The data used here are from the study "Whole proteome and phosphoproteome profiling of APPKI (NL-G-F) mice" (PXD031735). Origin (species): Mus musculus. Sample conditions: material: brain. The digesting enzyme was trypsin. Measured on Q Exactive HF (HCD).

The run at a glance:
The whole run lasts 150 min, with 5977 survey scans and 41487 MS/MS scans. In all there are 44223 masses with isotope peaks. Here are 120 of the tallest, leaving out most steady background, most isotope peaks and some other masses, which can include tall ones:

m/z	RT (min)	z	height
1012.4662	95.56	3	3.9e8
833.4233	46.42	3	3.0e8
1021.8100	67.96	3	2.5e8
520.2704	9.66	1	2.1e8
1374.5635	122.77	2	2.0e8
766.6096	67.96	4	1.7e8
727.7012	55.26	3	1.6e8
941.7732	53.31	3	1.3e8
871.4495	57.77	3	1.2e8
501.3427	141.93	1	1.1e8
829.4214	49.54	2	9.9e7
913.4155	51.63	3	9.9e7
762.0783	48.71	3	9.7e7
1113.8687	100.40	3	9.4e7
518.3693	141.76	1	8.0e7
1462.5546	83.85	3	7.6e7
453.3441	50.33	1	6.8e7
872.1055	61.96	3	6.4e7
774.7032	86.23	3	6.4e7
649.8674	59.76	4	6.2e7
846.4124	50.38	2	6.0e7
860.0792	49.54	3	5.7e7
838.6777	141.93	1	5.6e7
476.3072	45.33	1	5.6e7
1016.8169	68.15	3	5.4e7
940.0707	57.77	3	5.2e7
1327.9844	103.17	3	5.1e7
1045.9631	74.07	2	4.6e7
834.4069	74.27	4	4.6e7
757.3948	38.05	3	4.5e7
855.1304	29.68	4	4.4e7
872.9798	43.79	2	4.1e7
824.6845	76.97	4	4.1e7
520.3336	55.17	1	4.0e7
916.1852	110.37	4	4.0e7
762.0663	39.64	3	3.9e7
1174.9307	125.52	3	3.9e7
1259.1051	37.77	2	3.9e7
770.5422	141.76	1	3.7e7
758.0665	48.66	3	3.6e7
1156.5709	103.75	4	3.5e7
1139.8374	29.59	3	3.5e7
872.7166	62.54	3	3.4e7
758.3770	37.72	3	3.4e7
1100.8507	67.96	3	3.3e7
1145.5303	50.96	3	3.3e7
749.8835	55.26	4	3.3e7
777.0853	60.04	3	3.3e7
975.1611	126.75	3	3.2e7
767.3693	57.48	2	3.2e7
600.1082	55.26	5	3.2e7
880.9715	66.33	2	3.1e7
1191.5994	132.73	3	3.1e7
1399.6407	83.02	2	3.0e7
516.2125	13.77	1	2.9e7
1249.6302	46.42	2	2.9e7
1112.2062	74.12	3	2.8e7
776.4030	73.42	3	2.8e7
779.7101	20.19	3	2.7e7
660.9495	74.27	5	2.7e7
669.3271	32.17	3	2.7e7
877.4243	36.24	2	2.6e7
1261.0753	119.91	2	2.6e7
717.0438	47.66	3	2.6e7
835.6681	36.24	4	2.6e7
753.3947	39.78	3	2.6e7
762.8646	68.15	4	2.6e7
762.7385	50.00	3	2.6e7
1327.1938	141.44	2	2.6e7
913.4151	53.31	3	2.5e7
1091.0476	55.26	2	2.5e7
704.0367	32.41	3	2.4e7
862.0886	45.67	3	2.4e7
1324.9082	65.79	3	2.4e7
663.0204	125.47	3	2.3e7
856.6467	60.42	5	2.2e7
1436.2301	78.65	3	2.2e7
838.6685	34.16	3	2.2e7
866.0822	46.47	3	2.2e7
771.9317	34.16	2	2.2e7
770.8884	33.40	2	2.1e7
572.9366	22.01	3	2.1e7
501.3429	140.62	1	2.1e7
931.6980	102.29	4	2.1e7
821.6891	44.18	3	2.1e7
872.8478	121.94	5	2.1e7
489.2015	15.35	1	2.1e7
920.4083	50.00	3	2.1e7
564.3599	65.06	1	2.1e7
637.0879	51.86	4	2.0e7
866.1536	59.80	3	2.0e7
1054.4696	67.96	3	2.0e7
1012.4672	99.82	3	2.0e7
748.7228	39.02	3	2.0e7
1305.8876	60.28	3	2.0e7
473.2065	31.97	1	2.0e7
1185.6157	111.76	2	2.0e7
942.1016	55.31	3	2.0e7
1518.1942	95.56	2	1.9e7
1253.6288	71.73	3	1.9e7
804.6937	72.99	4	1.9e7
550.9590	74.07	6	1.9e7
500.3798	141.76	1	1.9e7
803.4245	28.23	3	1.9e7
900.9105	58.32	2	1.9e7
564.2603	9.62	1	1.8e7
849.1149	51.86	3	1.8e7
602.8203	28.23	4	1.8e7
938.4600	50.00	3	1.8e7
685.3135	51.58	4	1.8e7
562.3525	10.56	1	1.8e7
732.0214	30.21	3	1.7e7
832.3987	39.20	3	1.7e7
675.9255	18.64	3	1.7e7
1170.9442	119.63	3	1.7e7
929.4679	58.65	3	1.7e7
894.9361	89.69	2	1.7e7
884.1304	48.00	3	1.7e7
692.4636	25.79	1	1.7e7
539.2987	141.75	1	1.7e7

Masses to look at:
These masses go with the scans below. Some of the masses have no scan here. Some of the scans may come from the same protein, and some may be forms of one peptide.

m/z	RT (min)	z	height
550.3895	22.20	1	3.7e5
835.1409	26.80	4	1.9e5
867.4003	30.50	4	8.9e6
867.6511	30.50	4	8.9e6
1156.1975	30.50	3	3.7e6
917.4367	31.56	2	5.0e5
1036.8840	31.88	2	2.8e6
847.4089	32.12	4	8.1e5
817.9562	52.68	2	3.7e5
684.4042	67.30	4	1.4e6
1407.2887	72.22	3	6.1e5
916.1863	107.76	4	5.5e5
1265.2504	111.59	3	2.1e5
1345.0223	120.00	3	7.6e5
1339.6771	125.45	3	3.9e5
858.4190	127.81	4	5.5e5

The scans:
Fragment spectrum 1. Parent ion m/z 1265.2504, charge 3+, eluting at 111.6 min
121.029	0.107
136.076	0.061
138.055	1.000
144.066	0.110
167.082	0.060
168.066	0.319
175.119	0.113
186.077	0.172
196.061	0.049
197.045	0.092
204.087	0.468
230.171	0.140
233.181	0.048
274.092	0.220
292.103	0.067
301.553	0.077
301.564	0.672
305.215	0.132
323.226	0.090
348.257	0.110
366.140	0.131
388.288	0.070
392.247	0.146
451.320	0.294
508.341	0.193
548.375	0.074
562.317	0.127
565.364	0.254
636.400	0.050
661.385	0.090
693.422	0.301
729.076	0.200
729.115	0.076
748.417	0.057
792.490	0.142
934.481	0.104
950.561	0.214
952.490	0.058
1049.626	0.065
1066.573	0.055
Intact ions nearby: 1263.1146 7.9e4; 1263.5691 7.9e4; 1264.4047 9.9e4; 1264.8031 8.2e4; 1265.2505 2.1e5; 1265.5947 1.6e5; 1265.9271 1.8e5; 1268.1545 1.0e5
Labelled peaks: none
Peptide matches: not identified

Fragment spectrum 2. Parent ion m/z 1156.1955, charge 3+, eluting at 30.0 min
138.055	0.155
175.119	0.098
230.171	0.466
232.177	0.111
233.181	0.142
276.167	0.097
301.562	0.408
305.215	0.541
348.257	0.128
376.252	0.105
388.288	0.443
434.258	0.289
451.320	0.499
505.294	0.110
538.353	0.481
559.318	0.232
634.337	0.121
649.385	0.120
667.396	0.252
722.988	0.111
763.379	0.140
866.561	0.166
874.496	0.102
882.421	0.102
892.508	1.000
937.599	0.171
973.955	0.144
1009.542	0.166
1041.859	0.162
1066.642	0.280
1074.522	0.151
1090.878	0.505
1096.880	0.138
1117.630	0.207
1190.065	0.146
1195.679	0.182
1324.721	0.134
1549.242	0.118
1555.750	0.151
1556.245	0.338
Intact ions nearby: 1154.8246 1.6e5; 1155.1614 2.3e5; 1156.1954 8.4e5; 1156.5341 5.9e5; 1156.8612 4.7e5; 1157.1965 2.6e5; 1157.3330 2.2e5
Labelled peaks: 451.320 (y1) | 538.353 (y2) | 667.396 (y3) | 892.508 (y5) | 434.258 (b1) | 866.561 (b2) | 937.599 (b3) | 1066.642 (b4) | 1195.679 (b5) | 1324.721 (b6) | 649.385 (y3-H2O) | 874.496 (y5-H2O) | 1117.630 (y7-H3PO4) | 559.318 (y7-H3PO4++) | 882.421 (y13-H3PO4++) | 305.215 (whole tag)
Peptide matches:
1. [TMTpro]-EK[TMTpro]AEEEGGS[Phospho]EEEGSDRS[Phospho]PQESK[TMTpro] (probable, 95%)
2. [TMTpro]-EK[TMTpro]AEEEGGSEEEGS[Phospho]DRS[Phospho]PQESK[TMTpro] (unlikely, 5%)

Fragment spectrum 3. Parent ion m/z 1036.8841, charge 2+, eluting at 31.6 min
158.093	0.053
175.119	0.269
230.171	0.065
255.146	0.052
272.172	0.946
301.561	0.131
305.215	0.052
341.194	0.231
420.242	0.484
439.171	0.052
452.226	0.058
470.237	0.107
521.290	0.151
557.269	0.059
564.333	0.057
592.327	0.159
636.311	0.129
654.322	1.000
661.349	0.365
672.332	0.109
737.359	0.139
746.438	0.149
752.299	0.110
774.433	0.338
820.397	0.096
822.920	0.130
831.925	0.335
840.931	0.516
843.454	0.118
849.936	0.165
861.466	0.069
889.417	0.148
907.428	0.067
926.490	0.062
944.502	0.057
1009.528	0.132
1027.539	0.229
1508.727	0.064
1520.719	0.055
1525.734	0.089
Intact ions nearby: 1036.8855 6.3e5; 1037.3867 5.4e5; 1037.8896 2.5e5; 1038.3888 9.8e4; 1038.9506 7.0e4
Labelled peaks: 175.119 (y1) | 272.172 (y2) | 439.171 (y3) | 752.299 (y6) | 420.242 (b1) | 521.290 (b2) | 592.327 (b3) | 158.093 (y1-NH3) | 255.146 (y2-NH3) | 341.194 (y3-H3PO4) | 470.237 (y4-H3PO4) | 557.269 (y5-H3PO4) | 654.322 (y6-H3PO4) | 661.349 (b4-H3PO4) | 774.433 (b5-H3PO4) | 861.466 (b6-H3PO4) | 564.333 (a3) | 305.215 (whole tag)
Peptide matches:
1. [TMTpro]-DTAS[Phospho]LST[Phospho]T[Phospho]PSES[Phospho]PR (likely, 75%)
2. [TMTpro]-DTASLS[Phospho]T[Phospho]T[Phospho]PSES[Phospho]PR (unlikely, 10%)
3. [TMTpro]-DTAS[Phospho]LS[Phospho]TT[Phospho]PSES[Phospho]PR (unlikely, 10%)

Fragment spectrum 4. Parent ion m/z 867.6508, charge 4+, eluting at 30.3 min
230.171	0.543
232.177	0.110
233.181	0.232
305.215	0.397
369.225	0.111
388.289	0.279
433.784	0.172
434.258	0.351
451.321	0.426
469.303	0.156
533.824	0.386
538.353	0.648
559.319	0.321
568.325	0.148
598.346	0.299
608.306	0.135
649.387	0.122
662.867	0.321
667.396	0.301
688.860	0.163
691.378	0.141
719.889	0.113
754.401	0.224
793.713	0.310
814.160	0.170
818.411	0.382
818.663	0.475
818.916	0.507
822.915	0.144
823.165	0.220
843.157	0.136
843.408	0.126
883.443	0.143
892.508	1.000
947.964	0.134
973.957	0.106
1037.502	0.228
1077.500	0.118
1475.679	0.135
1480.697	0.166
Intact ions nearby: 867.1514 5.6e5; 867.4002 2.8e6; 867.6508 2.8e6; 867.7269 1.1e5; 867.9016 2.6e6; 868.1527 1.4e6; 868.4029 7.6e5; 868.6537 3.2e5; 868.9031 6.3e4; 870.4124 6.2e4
Labelled peaks: 451.321 (y1) | 538.353 (y2) | 667.396 (y3) | 892.508 (y5) | 608.306 (y7++) | 434.258 (b1) | 433.784 (b2++) | 469.303 (b3++) | 533.824 (b4++) | 598.346 (b5++) | 662.867 (b6++) | 691.378 (b7++) | 719.889 (b8++) | 649.387 (y3-H2O) | 559.319 (y7-H3PO4++) | 688.860 (y10-H3PO4++) | 754.401 (b9-H3PO4++) | 818.916 (b10-H3PO4++) | 883.443 (b11-H3PO4++) | 947.964 (b12-H3PO4++) | 1077.500 (b15-H3PO4++) | 305.215 (whole tag)
Peptide matches:
1. [TMTpro]-EK[TMTpro]AEEEGGS[Phospho]EEEGSDRS[Phospho]PQESK[TMTpro] picked at isotope +1 (probable, 95%)

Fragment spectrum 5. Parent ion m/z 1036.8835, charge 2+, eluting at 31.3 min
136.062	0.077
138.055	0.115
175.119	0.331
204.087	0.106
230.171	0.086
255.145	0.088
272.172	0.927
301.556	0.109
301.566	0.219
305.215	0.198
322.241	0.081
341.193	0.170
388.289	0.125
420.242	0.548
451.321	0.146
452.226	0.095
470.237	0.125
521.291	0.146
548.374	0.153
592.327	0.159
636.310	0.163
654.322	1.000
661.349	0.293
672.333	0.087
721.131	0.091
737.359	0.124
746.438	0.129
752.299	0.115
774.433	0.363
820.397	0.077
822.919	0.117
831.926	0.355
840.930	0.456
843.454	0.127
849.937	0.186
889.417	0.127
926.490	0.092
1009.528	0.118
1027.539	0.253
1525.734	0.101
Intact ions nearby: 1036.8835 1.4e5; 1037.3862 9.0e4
Labelled peaks: 175.119 (y1) | 272.172 (y2) | 752.299 (y6) | 420.242 (b1) | 521.291 (b2) | 592.327 (b3) | 255.145 (y2-NH3) | 341.193 (y3-H3PO4) | 470.237 (y4-H3PO4) | 654.322 (y6-H3PO4) | 661.349 (b4-H3PO4) | 774.433 (b5-H3PO4) | 305.215 (whole tag)
Peptide matches:
1. [TMTpro]-DTAS[Phospho]LST[Phospho]T[Phospho]PSES[Phospho]PR (possible, 45%)
2. [TMTpro]-DTAS[Phospho]LS[Phospho]TT[Phospho]PSES[Phospho]PR (possible, 40%)
3. [TMTpro]-DTAS[Phospho]LS[Phospho]T[Phospho]TPSES[Phospho]PR (unlikely, 10%)

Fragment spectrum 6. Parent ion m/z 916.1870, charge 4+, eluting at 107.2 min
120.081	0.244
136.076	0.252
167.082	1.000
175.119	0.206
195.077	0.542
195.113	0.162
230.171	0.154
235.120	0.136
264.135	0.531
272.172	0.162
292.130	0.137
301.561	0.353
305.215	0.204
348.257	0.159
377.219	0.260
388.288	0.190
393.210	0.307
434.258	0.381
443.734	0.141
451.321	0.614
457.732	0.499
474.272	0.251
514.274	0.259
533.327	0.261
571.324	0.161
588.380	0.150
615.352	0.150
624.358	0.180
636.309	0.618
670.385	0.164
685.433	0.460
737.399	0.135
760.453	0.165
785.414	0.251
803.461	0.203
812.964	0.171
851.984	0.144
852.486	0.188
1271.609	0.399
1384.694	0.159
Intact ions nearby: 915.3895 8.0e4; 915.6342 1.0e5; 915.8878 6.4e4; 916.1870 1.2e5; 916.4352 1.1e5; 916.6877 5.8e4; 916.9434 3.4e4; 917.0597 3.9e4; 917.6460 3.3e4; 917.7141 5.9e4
Labelled peaks: 451.321 (y1) | 588.380 (y2) | 685.433 (y3) | 434.258 (b1) | 533.327 (b2) | 670.385 (b3) | 785.414 (b4) | 393.210 (b4++) | 457.732 (b5++) | 514.274 (b6++) | 1271.609 (b8) | 636.309 (b8++) | 1384.694 (b9) | 624.358 (y9-H3PO4++) | 195.113 (int(PP)) | 235.120 (int(PH)) | 305.215 (whole tag)
Peptide matches:
1. [TMTpro]-EVHDELEDLPS[Phospho]PPPPLS[Phospho]PPPTTS[Phospho]PHK[TMTpro] (likely, 65%)
2. [TMTpro]-EVHDELEDLPS[Phospho]PPPPLS[Phospho]PPPTT[Phospho]SPHK[TMTpro] (unlikely, 10%)
3. [TMTpro]-EVHDELEDLPS[Phospho]PPPPLS[Phospho]PPPT[Phospho]TSPHK[TMTpro] (unlikely, 10%)
4. anything else (unlikely, 15%)

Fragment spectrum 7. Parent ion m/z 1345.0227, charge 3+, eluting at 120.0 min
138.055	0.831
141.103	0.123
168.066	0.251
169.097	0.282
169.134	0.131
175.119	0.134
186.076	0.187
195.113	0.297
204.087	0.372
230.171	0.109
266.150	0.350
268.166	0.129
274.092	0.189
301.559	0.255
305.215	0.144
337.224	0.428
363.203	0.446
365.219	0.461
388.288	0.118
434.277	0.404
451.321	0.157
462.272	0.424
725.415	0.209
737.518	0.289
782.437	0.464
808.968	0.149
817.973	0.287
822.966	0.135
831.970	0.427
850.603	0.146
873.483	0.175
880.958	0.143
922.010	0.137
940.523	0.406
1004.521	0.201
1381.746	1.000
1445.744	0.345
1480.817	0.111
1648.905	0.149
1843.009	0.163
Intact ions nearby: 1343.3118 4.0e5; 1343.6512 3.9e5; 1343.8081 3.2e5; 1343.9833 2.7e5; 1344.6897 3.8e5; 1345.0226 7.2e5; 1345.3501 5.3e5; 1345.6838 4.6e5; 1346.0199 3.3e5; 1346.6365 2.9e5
Labelled peaks: 175.119 (y1) | 1004.521 (y9) | 1445.744 (y14) | 737.518 (b1) | 850.603 (b2) | 940.523 (y9-CH4SO) | 1381.746 (y14-CH4SO) | 1480.817 (y15-CH4SO) | 1648.905 (y17-CH4SO) | 1843.009 (y19-CH4SO) | 880.958 (b12-H3PO4++) | 305.215 (whole tag)
Peptide matches:
1. [TMTpro]-K[TMTpro]LS[Phospho]TTGSS[Phospho]DGGVPVAPPPAVPSSGLPASVM[Oxidation]TNIR picked at isotope +1 (unlikely, 10%)
2. [TMTpro]-K[TMTpro]LSTTGS[Phospho]S[Phospho]DGGVPVAPPPAVPSSGLPASVM[Oxidation]TNIR picked at isotope +1 (unlikely, 5%)
3. [TMTpro]-K[TMTpro]LS[Phospho]TTGS[Phospho]SDGGVPVAPPPAVPSSGLPASVM[Oxidation]TNIR picked at isotope +1 (unlikely, 5%)
4. [TMTpro]-K[TMTpro]LST[Phospho]TGSS[Phospho]DGGVPVAPPPAVPSSGLPASVM[Oxidation]TNIR picked at isotope +1 (unlikely, 5%)
5. anything else (likely, 75%)

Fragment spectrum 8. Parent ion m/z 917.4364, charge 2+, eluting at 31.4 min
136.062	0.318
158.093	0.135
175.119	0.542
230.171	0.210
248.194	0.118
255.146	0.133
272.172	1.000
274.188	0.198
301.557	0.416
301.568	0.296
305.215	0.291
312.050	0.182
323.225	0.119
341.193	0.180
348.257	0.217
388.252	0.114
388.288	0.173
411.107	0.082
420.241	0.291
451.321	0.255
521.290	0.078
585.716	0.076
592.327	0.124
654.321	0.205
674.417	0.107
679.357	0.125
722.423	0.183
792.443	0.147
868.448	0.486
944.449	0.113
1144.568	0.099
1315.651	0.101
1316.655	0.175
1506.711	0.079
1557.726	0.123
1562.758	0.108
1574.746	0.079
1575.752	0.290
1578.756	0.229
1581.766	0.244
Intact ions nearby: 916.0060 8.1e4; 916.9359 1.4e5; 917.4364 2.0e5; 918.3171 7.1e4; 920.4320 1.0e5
Labelled peaks: 175.119 (y1) | 272.172 (y2) | 420.241 (b1) | 521.290 (b2) | 592.327 (b3) | 679.357 (b4) | 792.443 (b5) | 158.093 (y1-NH3) | 255.146 (y2-NH3) | 341.193 (y3-H3PO4) | 654.321 (y6-H3PO4) | 1315.651 (y13-H3PO4) | 305.215 (whole tag) | 1316.655 (y13-H3PO4 13C)
Peptide matches:
1. [TMTpro]-DTASLSTTPSES[Phospho]PR picked at isotope +1 (probable, 95%)

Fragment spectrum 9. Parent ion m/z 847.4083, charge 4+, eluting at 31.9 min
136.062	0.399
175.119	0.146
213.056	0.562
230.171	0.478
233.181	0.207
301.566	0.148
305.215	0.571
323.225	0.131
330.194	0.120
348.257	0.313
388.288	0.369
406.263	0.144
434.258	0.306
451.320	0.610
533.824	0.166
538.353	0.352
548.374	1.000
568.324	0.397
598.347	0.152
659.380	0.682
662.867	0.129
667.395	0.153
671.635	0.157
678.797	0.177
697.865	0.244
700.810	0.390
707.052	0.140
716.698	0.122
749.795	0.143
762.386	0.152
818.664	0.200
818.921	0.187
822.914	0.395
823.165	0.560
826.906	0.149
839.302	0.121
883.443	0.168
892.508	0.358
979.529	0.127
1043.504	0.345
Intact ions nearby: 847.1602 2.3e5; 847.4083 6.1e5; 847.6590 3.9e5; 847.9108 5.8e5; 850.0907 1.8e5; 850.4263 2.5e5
Against scan 2, the neutral mass is about 79.96 Da lighter. Recurring here: scan 2's b1, y1, y2, y3 and y5.
Labelled peaks: 451.320 (y1) | 538.353 (y2) | 667.395 (y3) | 892.508 (y5) | 568.324 (y7++) | 697.865 (y10++) | 762.386 (y11++) | 826.906 (y12++) | 434.258 (b1) | 533.824 (b4++) | 598.347 (b5++) | 662.867 (b6++) | 818.921 (b10-H3PO4++) | 883.443 (b11-H3PO4++) | 406.263 (a1) | 822.914 (precursor-H3PO4++++) | 305.215 (whole tag) | 823.165 (precursor-H3PO4++++ 13C)
Peptide matches:
1. [TMTpro]-EK[TMTpro]AEEEGGS[Phospho]EEEGSDRSPQESK[TMTpro] (confident, 99%)

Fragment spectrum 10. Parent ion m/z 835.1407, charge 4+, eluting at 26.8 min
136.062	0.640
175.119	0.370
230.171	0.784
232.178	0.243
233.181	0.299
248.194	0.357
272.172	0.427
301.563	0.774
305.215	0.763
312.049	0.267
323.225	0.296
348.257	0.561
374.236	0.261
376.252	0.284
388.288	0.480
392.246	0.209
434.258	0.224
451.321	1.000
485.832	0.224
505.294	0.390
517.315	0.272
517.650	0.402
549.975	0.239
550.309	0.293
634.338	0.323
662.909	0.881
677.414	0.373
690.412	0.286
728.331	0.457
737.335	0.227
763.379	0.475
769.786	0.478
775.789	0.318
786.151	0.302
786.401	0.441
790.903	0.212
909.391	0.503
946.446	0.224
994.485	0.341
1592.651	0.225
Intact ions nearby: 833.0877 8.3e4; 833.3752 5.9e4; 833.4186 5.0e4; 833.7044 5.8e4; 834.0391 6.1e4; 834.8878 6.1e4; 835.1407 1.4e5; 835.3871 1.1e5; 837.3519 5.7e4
Labelled peaks: 451.321 (y1) | 485.832 (y3++) | 662.909 (y6++) | 549.975 (y8+++) | 376.252 (b1) | 505.294 (b2) | 634.338 (b3) | 763.379 (b4) | 946.446 (b7-H3PO4) | 1592.651 (b13-H3PO4) | 348.257 (a1) | 305.215 (whole tag) | 550.309 (y8+++ 13C)
Peptide matches:
1. [TMTpro]-AEEEGGS[Phospho]EEEGSDRS[Phospho]PQESK[TMTpro]K[TMTpro] (possible, 55%)
2. [TMTpro]-AEEEGGSEEEGS[Phospho]DRS[Phospho]PQESK[TMTpro]K[TMTpro] (unlikely, 25%)
3. [TMTpro]-AEEEGGS[Phospho]EEEGS[Phospho]DRSPQESK[TMTpro]K[TMTpro] (unlikely, 5%)

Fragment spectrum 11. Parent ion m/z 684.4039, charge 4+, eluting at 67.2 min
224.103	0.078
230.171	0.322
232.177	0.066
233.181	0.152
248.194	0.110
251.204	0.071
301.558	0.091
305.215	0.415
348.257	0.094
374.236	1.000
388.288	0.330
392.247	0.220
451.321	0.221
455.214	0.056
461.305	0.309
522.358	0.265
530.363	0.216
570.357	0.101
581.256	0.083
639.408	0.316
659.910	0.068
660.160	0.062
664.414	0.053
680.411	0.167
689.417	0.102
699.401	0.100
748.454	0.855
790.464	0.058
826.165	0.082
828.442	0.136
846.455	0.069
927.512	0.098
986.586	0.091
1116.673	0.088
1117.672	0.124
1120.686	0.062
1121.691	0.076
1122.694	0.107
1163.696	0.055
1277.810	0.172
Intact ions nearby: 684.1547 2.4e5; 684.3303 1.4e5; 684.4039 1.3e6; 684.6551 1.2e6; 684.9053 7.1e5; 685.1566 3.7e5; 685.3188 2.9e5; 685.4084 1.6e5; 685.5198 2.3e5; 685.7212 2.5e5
Labelled peaks: 451.321 (y1) | 522.358 (y2) | 748.454 (y4) | 1277.810 (y6) | 639.408 (y6++) | 570.357 (b3-H3PO4) | 699.401 (b4-H3PO4) | 828.442 (b5-H3PO4) | 927.512 (b6-H3PO4) | 680.411 (b7-H3PO4++) | 659.910 (precursor-H3PO4++++) | 455.214 (int(PVEE)) | 790.464 (int(EEVK[TMTpro])) | 986.586 (int(PVEEVK[TMTpro])) | 305.215 (whole tag) | 660.160 (precursor-H3PO4++++ 13C)
Peptide matches:
1. [TMTpro]-S[Phospho]PVEEVK[TMTpro]PK[TMTpro]PEAK[TMTpro] (confident, 99%)

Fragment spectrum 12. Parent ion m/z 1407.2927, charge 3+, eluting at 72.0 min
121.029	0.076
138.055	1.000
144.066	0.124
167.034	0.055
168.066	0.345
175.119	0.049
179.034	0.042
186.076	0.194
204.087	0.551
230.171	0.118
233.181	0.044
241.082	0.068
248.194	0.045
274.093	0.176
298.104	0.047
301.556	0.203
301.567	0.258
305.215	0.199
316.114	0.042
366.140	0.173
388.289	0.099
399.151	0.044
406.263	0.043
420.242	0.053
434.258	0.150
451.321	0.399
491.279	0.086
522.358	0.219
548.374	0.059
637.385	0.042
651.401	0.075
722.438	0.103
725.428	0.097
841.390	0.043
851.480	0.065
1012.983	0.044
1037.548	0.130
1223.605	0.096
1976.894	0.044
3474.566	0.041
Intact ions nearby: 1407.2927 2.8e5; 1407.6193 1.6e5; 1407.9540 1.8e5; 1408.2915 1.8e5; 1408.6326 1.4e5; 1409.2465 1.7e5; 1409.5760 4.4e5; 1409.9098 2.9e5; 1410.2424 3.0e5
Labelled peaks: 451.321 (y1) | 522.358 (y2) | 651.401 (y3) | 722.438 (y4) | 851.480 (y5) | 1037.548 (y7) | 1223.605 (y9) | 434.258 (b1) | 491.279 (b2) | 1012.983 (b13-H3PO4++) | 406.263 (a1) | 298.104 (int(EGE-H2O)) | 316.114 (int(EGE)) | 305.215 (whole tag)
Peptide matches:
1. [TMTpro]-EGSS[Phospho]EK[TMTpro]DEGEQEEEEGETEAEGEGEEAEAK[TMTpro] (possible, 50%)
2. [TMTpro]-EGS[Phospho]SEK[TMTpro]DEGEQEEEEGETEAEGEGEEAEAK[TMTpro] (possible, 40%)

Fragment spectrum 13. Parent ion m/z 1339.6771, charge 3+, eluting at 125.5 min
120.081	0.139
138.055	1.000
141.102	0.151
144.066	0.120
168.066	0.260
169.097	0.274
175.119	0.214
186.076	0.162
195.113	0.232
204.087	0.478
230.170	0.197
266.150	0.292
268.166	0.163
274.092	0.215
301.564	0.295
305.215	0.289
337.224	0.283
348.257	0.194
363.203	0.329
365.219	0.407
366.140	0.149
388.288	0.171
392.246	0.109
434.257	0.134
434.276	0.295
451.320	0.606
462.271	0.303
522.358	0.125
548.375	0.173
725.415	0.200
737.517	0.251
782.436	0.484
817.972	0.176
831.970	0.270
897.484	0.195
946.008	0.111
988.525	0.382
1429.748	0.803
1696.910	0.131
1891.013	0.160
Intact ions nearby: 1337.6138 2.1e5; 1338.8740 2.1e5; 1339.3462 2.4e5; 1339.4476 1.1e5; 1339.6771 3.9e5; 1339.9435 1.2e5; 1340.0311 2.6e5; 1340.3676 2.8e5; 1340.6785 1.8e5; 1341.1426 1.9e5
Labelled peaks: 175.119 (y1) | 988.525 (y9) | 1429.748 (y14) | 1696.910 (y17) | 897.484 (y18++) | 1891.013 (y19) | 946.008 (y19++) | 737.517 (b1) | 266.150 (int(APP)) | 268.166 (int(PVA)) | 363.203 (int(APPP)) | 365.219 (int(PVAP)) | 462.271 (int(PVAPP)) | 305.215 (whole tag)
Peptide matches:
1. [TMTpro]-K[TMTpro]LS[Phospho]TTGSS[Phospho]DGGVPVAPPPAVPSSGLPASVMTNIR picked at isotope +1 (unlikely, 10%)
2. [TMTpro]-K[TMTpro]LS[Phospho]TTGS[Phospho]SDGGVPVAPPPAVPSSGLPASVMTNIR picked at isotope +1 (unlikely, 10%)
3. [TMTpro]-K[TMTpro]LSTTGS[Phospho]S[Phospho]DGGVPVAPPPAVPSSGLPASVMTNIR picked at isotope +1 (unlikely, 5%)
4. [TMTpro]-K[TMTpro]LST[Phospho]TGSS[Phospho]DGGVPVAPPPAVPSSGLPASVMTNIR picked at isotope +1 (unlikely, 5%)
5. anything else (likely, 70%)

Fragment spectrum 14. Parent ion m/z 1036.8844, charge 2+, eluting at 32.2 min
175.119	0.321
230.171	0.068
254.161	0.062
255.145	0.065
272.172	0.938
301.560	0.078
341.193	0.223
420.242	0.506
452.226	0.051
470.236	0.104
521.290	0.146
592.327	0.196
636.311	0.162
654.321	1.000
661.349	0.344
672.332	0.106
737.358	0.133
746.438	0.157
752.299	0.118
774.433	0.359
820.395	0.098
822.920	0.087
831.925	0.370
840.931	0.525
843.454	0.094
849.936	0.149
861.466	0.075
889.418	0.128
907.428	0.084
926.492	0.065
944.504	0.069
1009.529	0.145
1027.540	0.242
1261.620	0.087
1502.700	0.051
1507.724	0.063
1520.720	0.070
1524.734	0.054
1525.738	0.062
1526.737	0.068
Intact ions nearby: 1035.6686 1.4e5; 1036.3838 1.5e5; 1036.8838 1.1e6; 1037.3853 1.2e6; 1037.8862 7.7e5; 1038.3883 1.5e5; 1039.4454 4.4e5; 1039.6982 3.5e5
Labelled peaks: 175.119 (y1) | 272.172 (y2) | 752.299 (y6) | 420.242 (b1) | 521.290 (b2) | 592.327 (b3) | 254.161 (y2-H2O) | 255.145 (y2-NH3) | 341.193 (y3-H3PO4) | 470.236 (y4-H3PO4) | 654.321 (y6-H3PO4) | 661.349 (b4-H3PO4) | 774.433 (b5-H3PO4) | 861.466 (b6-H3PO4)
Peptide matches:
1. [TMTpro]-DTAS[Phospho]LST[Phospho]T[Phospho]PSES[Phospho]PR (likely, 75%)
2. [TMTpro]-DTASLS[Phospho]T[Phospho]T[Phospho]PSES[Phospho]PR (unlikely, 10%)
3. [TMTpro]-DTAS[Phospho]LS[Phospho]TT[Phospho]PSES[Phospho]PR (unlikely, 5%)

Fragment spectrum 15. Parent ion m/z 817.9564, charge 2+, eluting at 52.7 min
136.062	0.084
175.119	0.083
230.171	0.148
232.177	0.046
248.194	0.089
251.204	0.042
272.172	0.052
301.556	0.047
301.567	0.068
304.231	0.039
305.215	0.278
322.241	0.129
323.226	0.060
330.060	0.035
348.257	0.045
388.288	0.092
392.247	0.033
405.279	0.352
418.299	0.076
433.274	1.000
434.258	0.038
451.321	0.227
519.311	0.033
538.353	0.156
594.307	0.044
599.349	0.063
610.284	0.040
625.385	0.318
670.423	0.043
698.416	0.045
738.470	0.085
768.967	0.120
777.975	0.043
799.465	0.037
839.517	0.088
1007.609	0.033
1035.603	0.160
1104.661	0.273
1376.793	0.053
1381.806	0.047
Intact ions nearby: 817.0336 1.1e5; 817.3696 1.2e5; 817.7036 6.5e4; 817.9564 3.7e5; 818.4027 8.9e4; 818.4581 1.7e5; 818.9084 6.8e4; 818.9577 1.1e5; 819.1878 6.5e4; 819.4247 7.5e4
Labelled peaks: 451.321 (y1) | 538.353 (y2) | 625.385 (y3) | 738.470 (y4) | 839.517 (y5) | 433.274 (b1) | 1007.609 (y7-H3PO4) | 1104.661 (y8-H3PO4) | 599.349 (b3-H3PO4) | 698.416 (b4-H3PO4) | 799.465 (b5-H3PO4) | 405.279 (a1) | 768.967 (precursor-H3PO4++) | 305.215 (whole tag)
Peptide matches:
1. [TMTpro]-QPS[Phospho]VTISSK[TMTpro] (confident, 99%)

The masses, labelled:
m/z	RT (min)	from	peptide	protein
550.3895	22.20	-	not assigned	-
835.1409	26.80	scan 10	[TMTpro]-AEEEGGS[Phospho]EEEGSDRS[Phospho]PQESK[TMTpro]K[TMTpro] (site uncertain)	Nefm
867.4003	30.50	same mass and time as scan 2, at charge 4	[TMTpro]-EK[TMTpro]AEEEGGS[Phospho]EEEGSDRS[Phospho]PQESK[TMTpro] (site uncertain)	Nefm
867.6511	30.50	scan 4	[TMTpro]-EK[TMTpro]AEEEGGS[Phospho]EEEGSDRS[Phospho]PQESK[TMTpro] picked at isotope +1	Nefm
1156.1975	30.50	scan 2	[TMTpro]-EK[TMTpro]AEEEGGS[Phospho]EEEGSDRS[Phospho]PQESK[TMTpro] (site uncertain)	Nefm
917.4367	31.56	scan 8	[TMTpro]-DTASLSTTPSES[Phospho]PR picked at isotope +1	Gphn
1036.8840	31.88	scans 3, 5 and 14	[TMTpro]-DTAS[Phospho]LST[Phospho]T[Phospho]PSES[Phospho]PR (site uncertain)	Gphn
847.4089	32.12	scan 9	[TMTpro]-EK[TMTpro]AEEEGGS[Phospho]EEEGSDRSPQESK[TMTpro]	Nefm
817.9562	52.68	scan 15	[TMTpro]-QPS[Phospho]VTISSK[TMTpro]	Nefm
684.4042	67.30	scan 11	[TMTpro]-S[Phospho]PVEEVK[TMTpro]PK[TMTpro]PEAK[TMTpro]	Nefm
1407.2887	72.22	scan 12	[TMTpro]-EGSS[Phospho]EK[TMTpro]DEGEQEEEEGETEAEGEGEEAEAK[TMTpro] (site uncertain)	Nefm
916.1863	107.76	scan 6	[TMTpro]-EVHDELEDLPS[Phospho]PPPPLS[Phospho]PPPTTS[Phospho]PHK[TMTpro] (site uncertain)	Gphn
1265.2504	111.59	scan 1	not assigned	-
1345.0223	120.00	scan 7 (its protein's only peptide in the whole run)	[TMTpro]-K[TMTpro]LS[Phospho]TTGSS[Phospho]DGGVPVAPPPAVPSSGLPASVM[Oxidation]TNIR picked at isotope +1 (only a guess)	Tsc22d1, if the peptide is right (rests on one peptide)
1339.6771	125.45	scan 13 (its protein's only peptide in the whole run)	[TMTpro]-K[TMTpro]LS[Phospho]TTGSS[Phospho]DGGVPVAPPPAVPSSGLPASVMTNIR picked at isotope +1 (only a guess)	Tsc22d1, if the peptide is right (rests on one peptide)
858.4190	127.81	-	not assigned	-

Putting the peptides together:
- Scans 2, 4, 9, 10, 11, 12 and 15: 5 peptides of Neurofilament medium polypeptide (Nefm, P08553). These scans cover residues 426-434, 548-577, 610-622 and 707-729 of its 848 residues.
- Scans 3, 5, 6, 8 and 14: 2 peptides of Gephyrin (Gphn, Q8BUV3). These scans cover residues 178-203 and 259-272 of its 769 residues.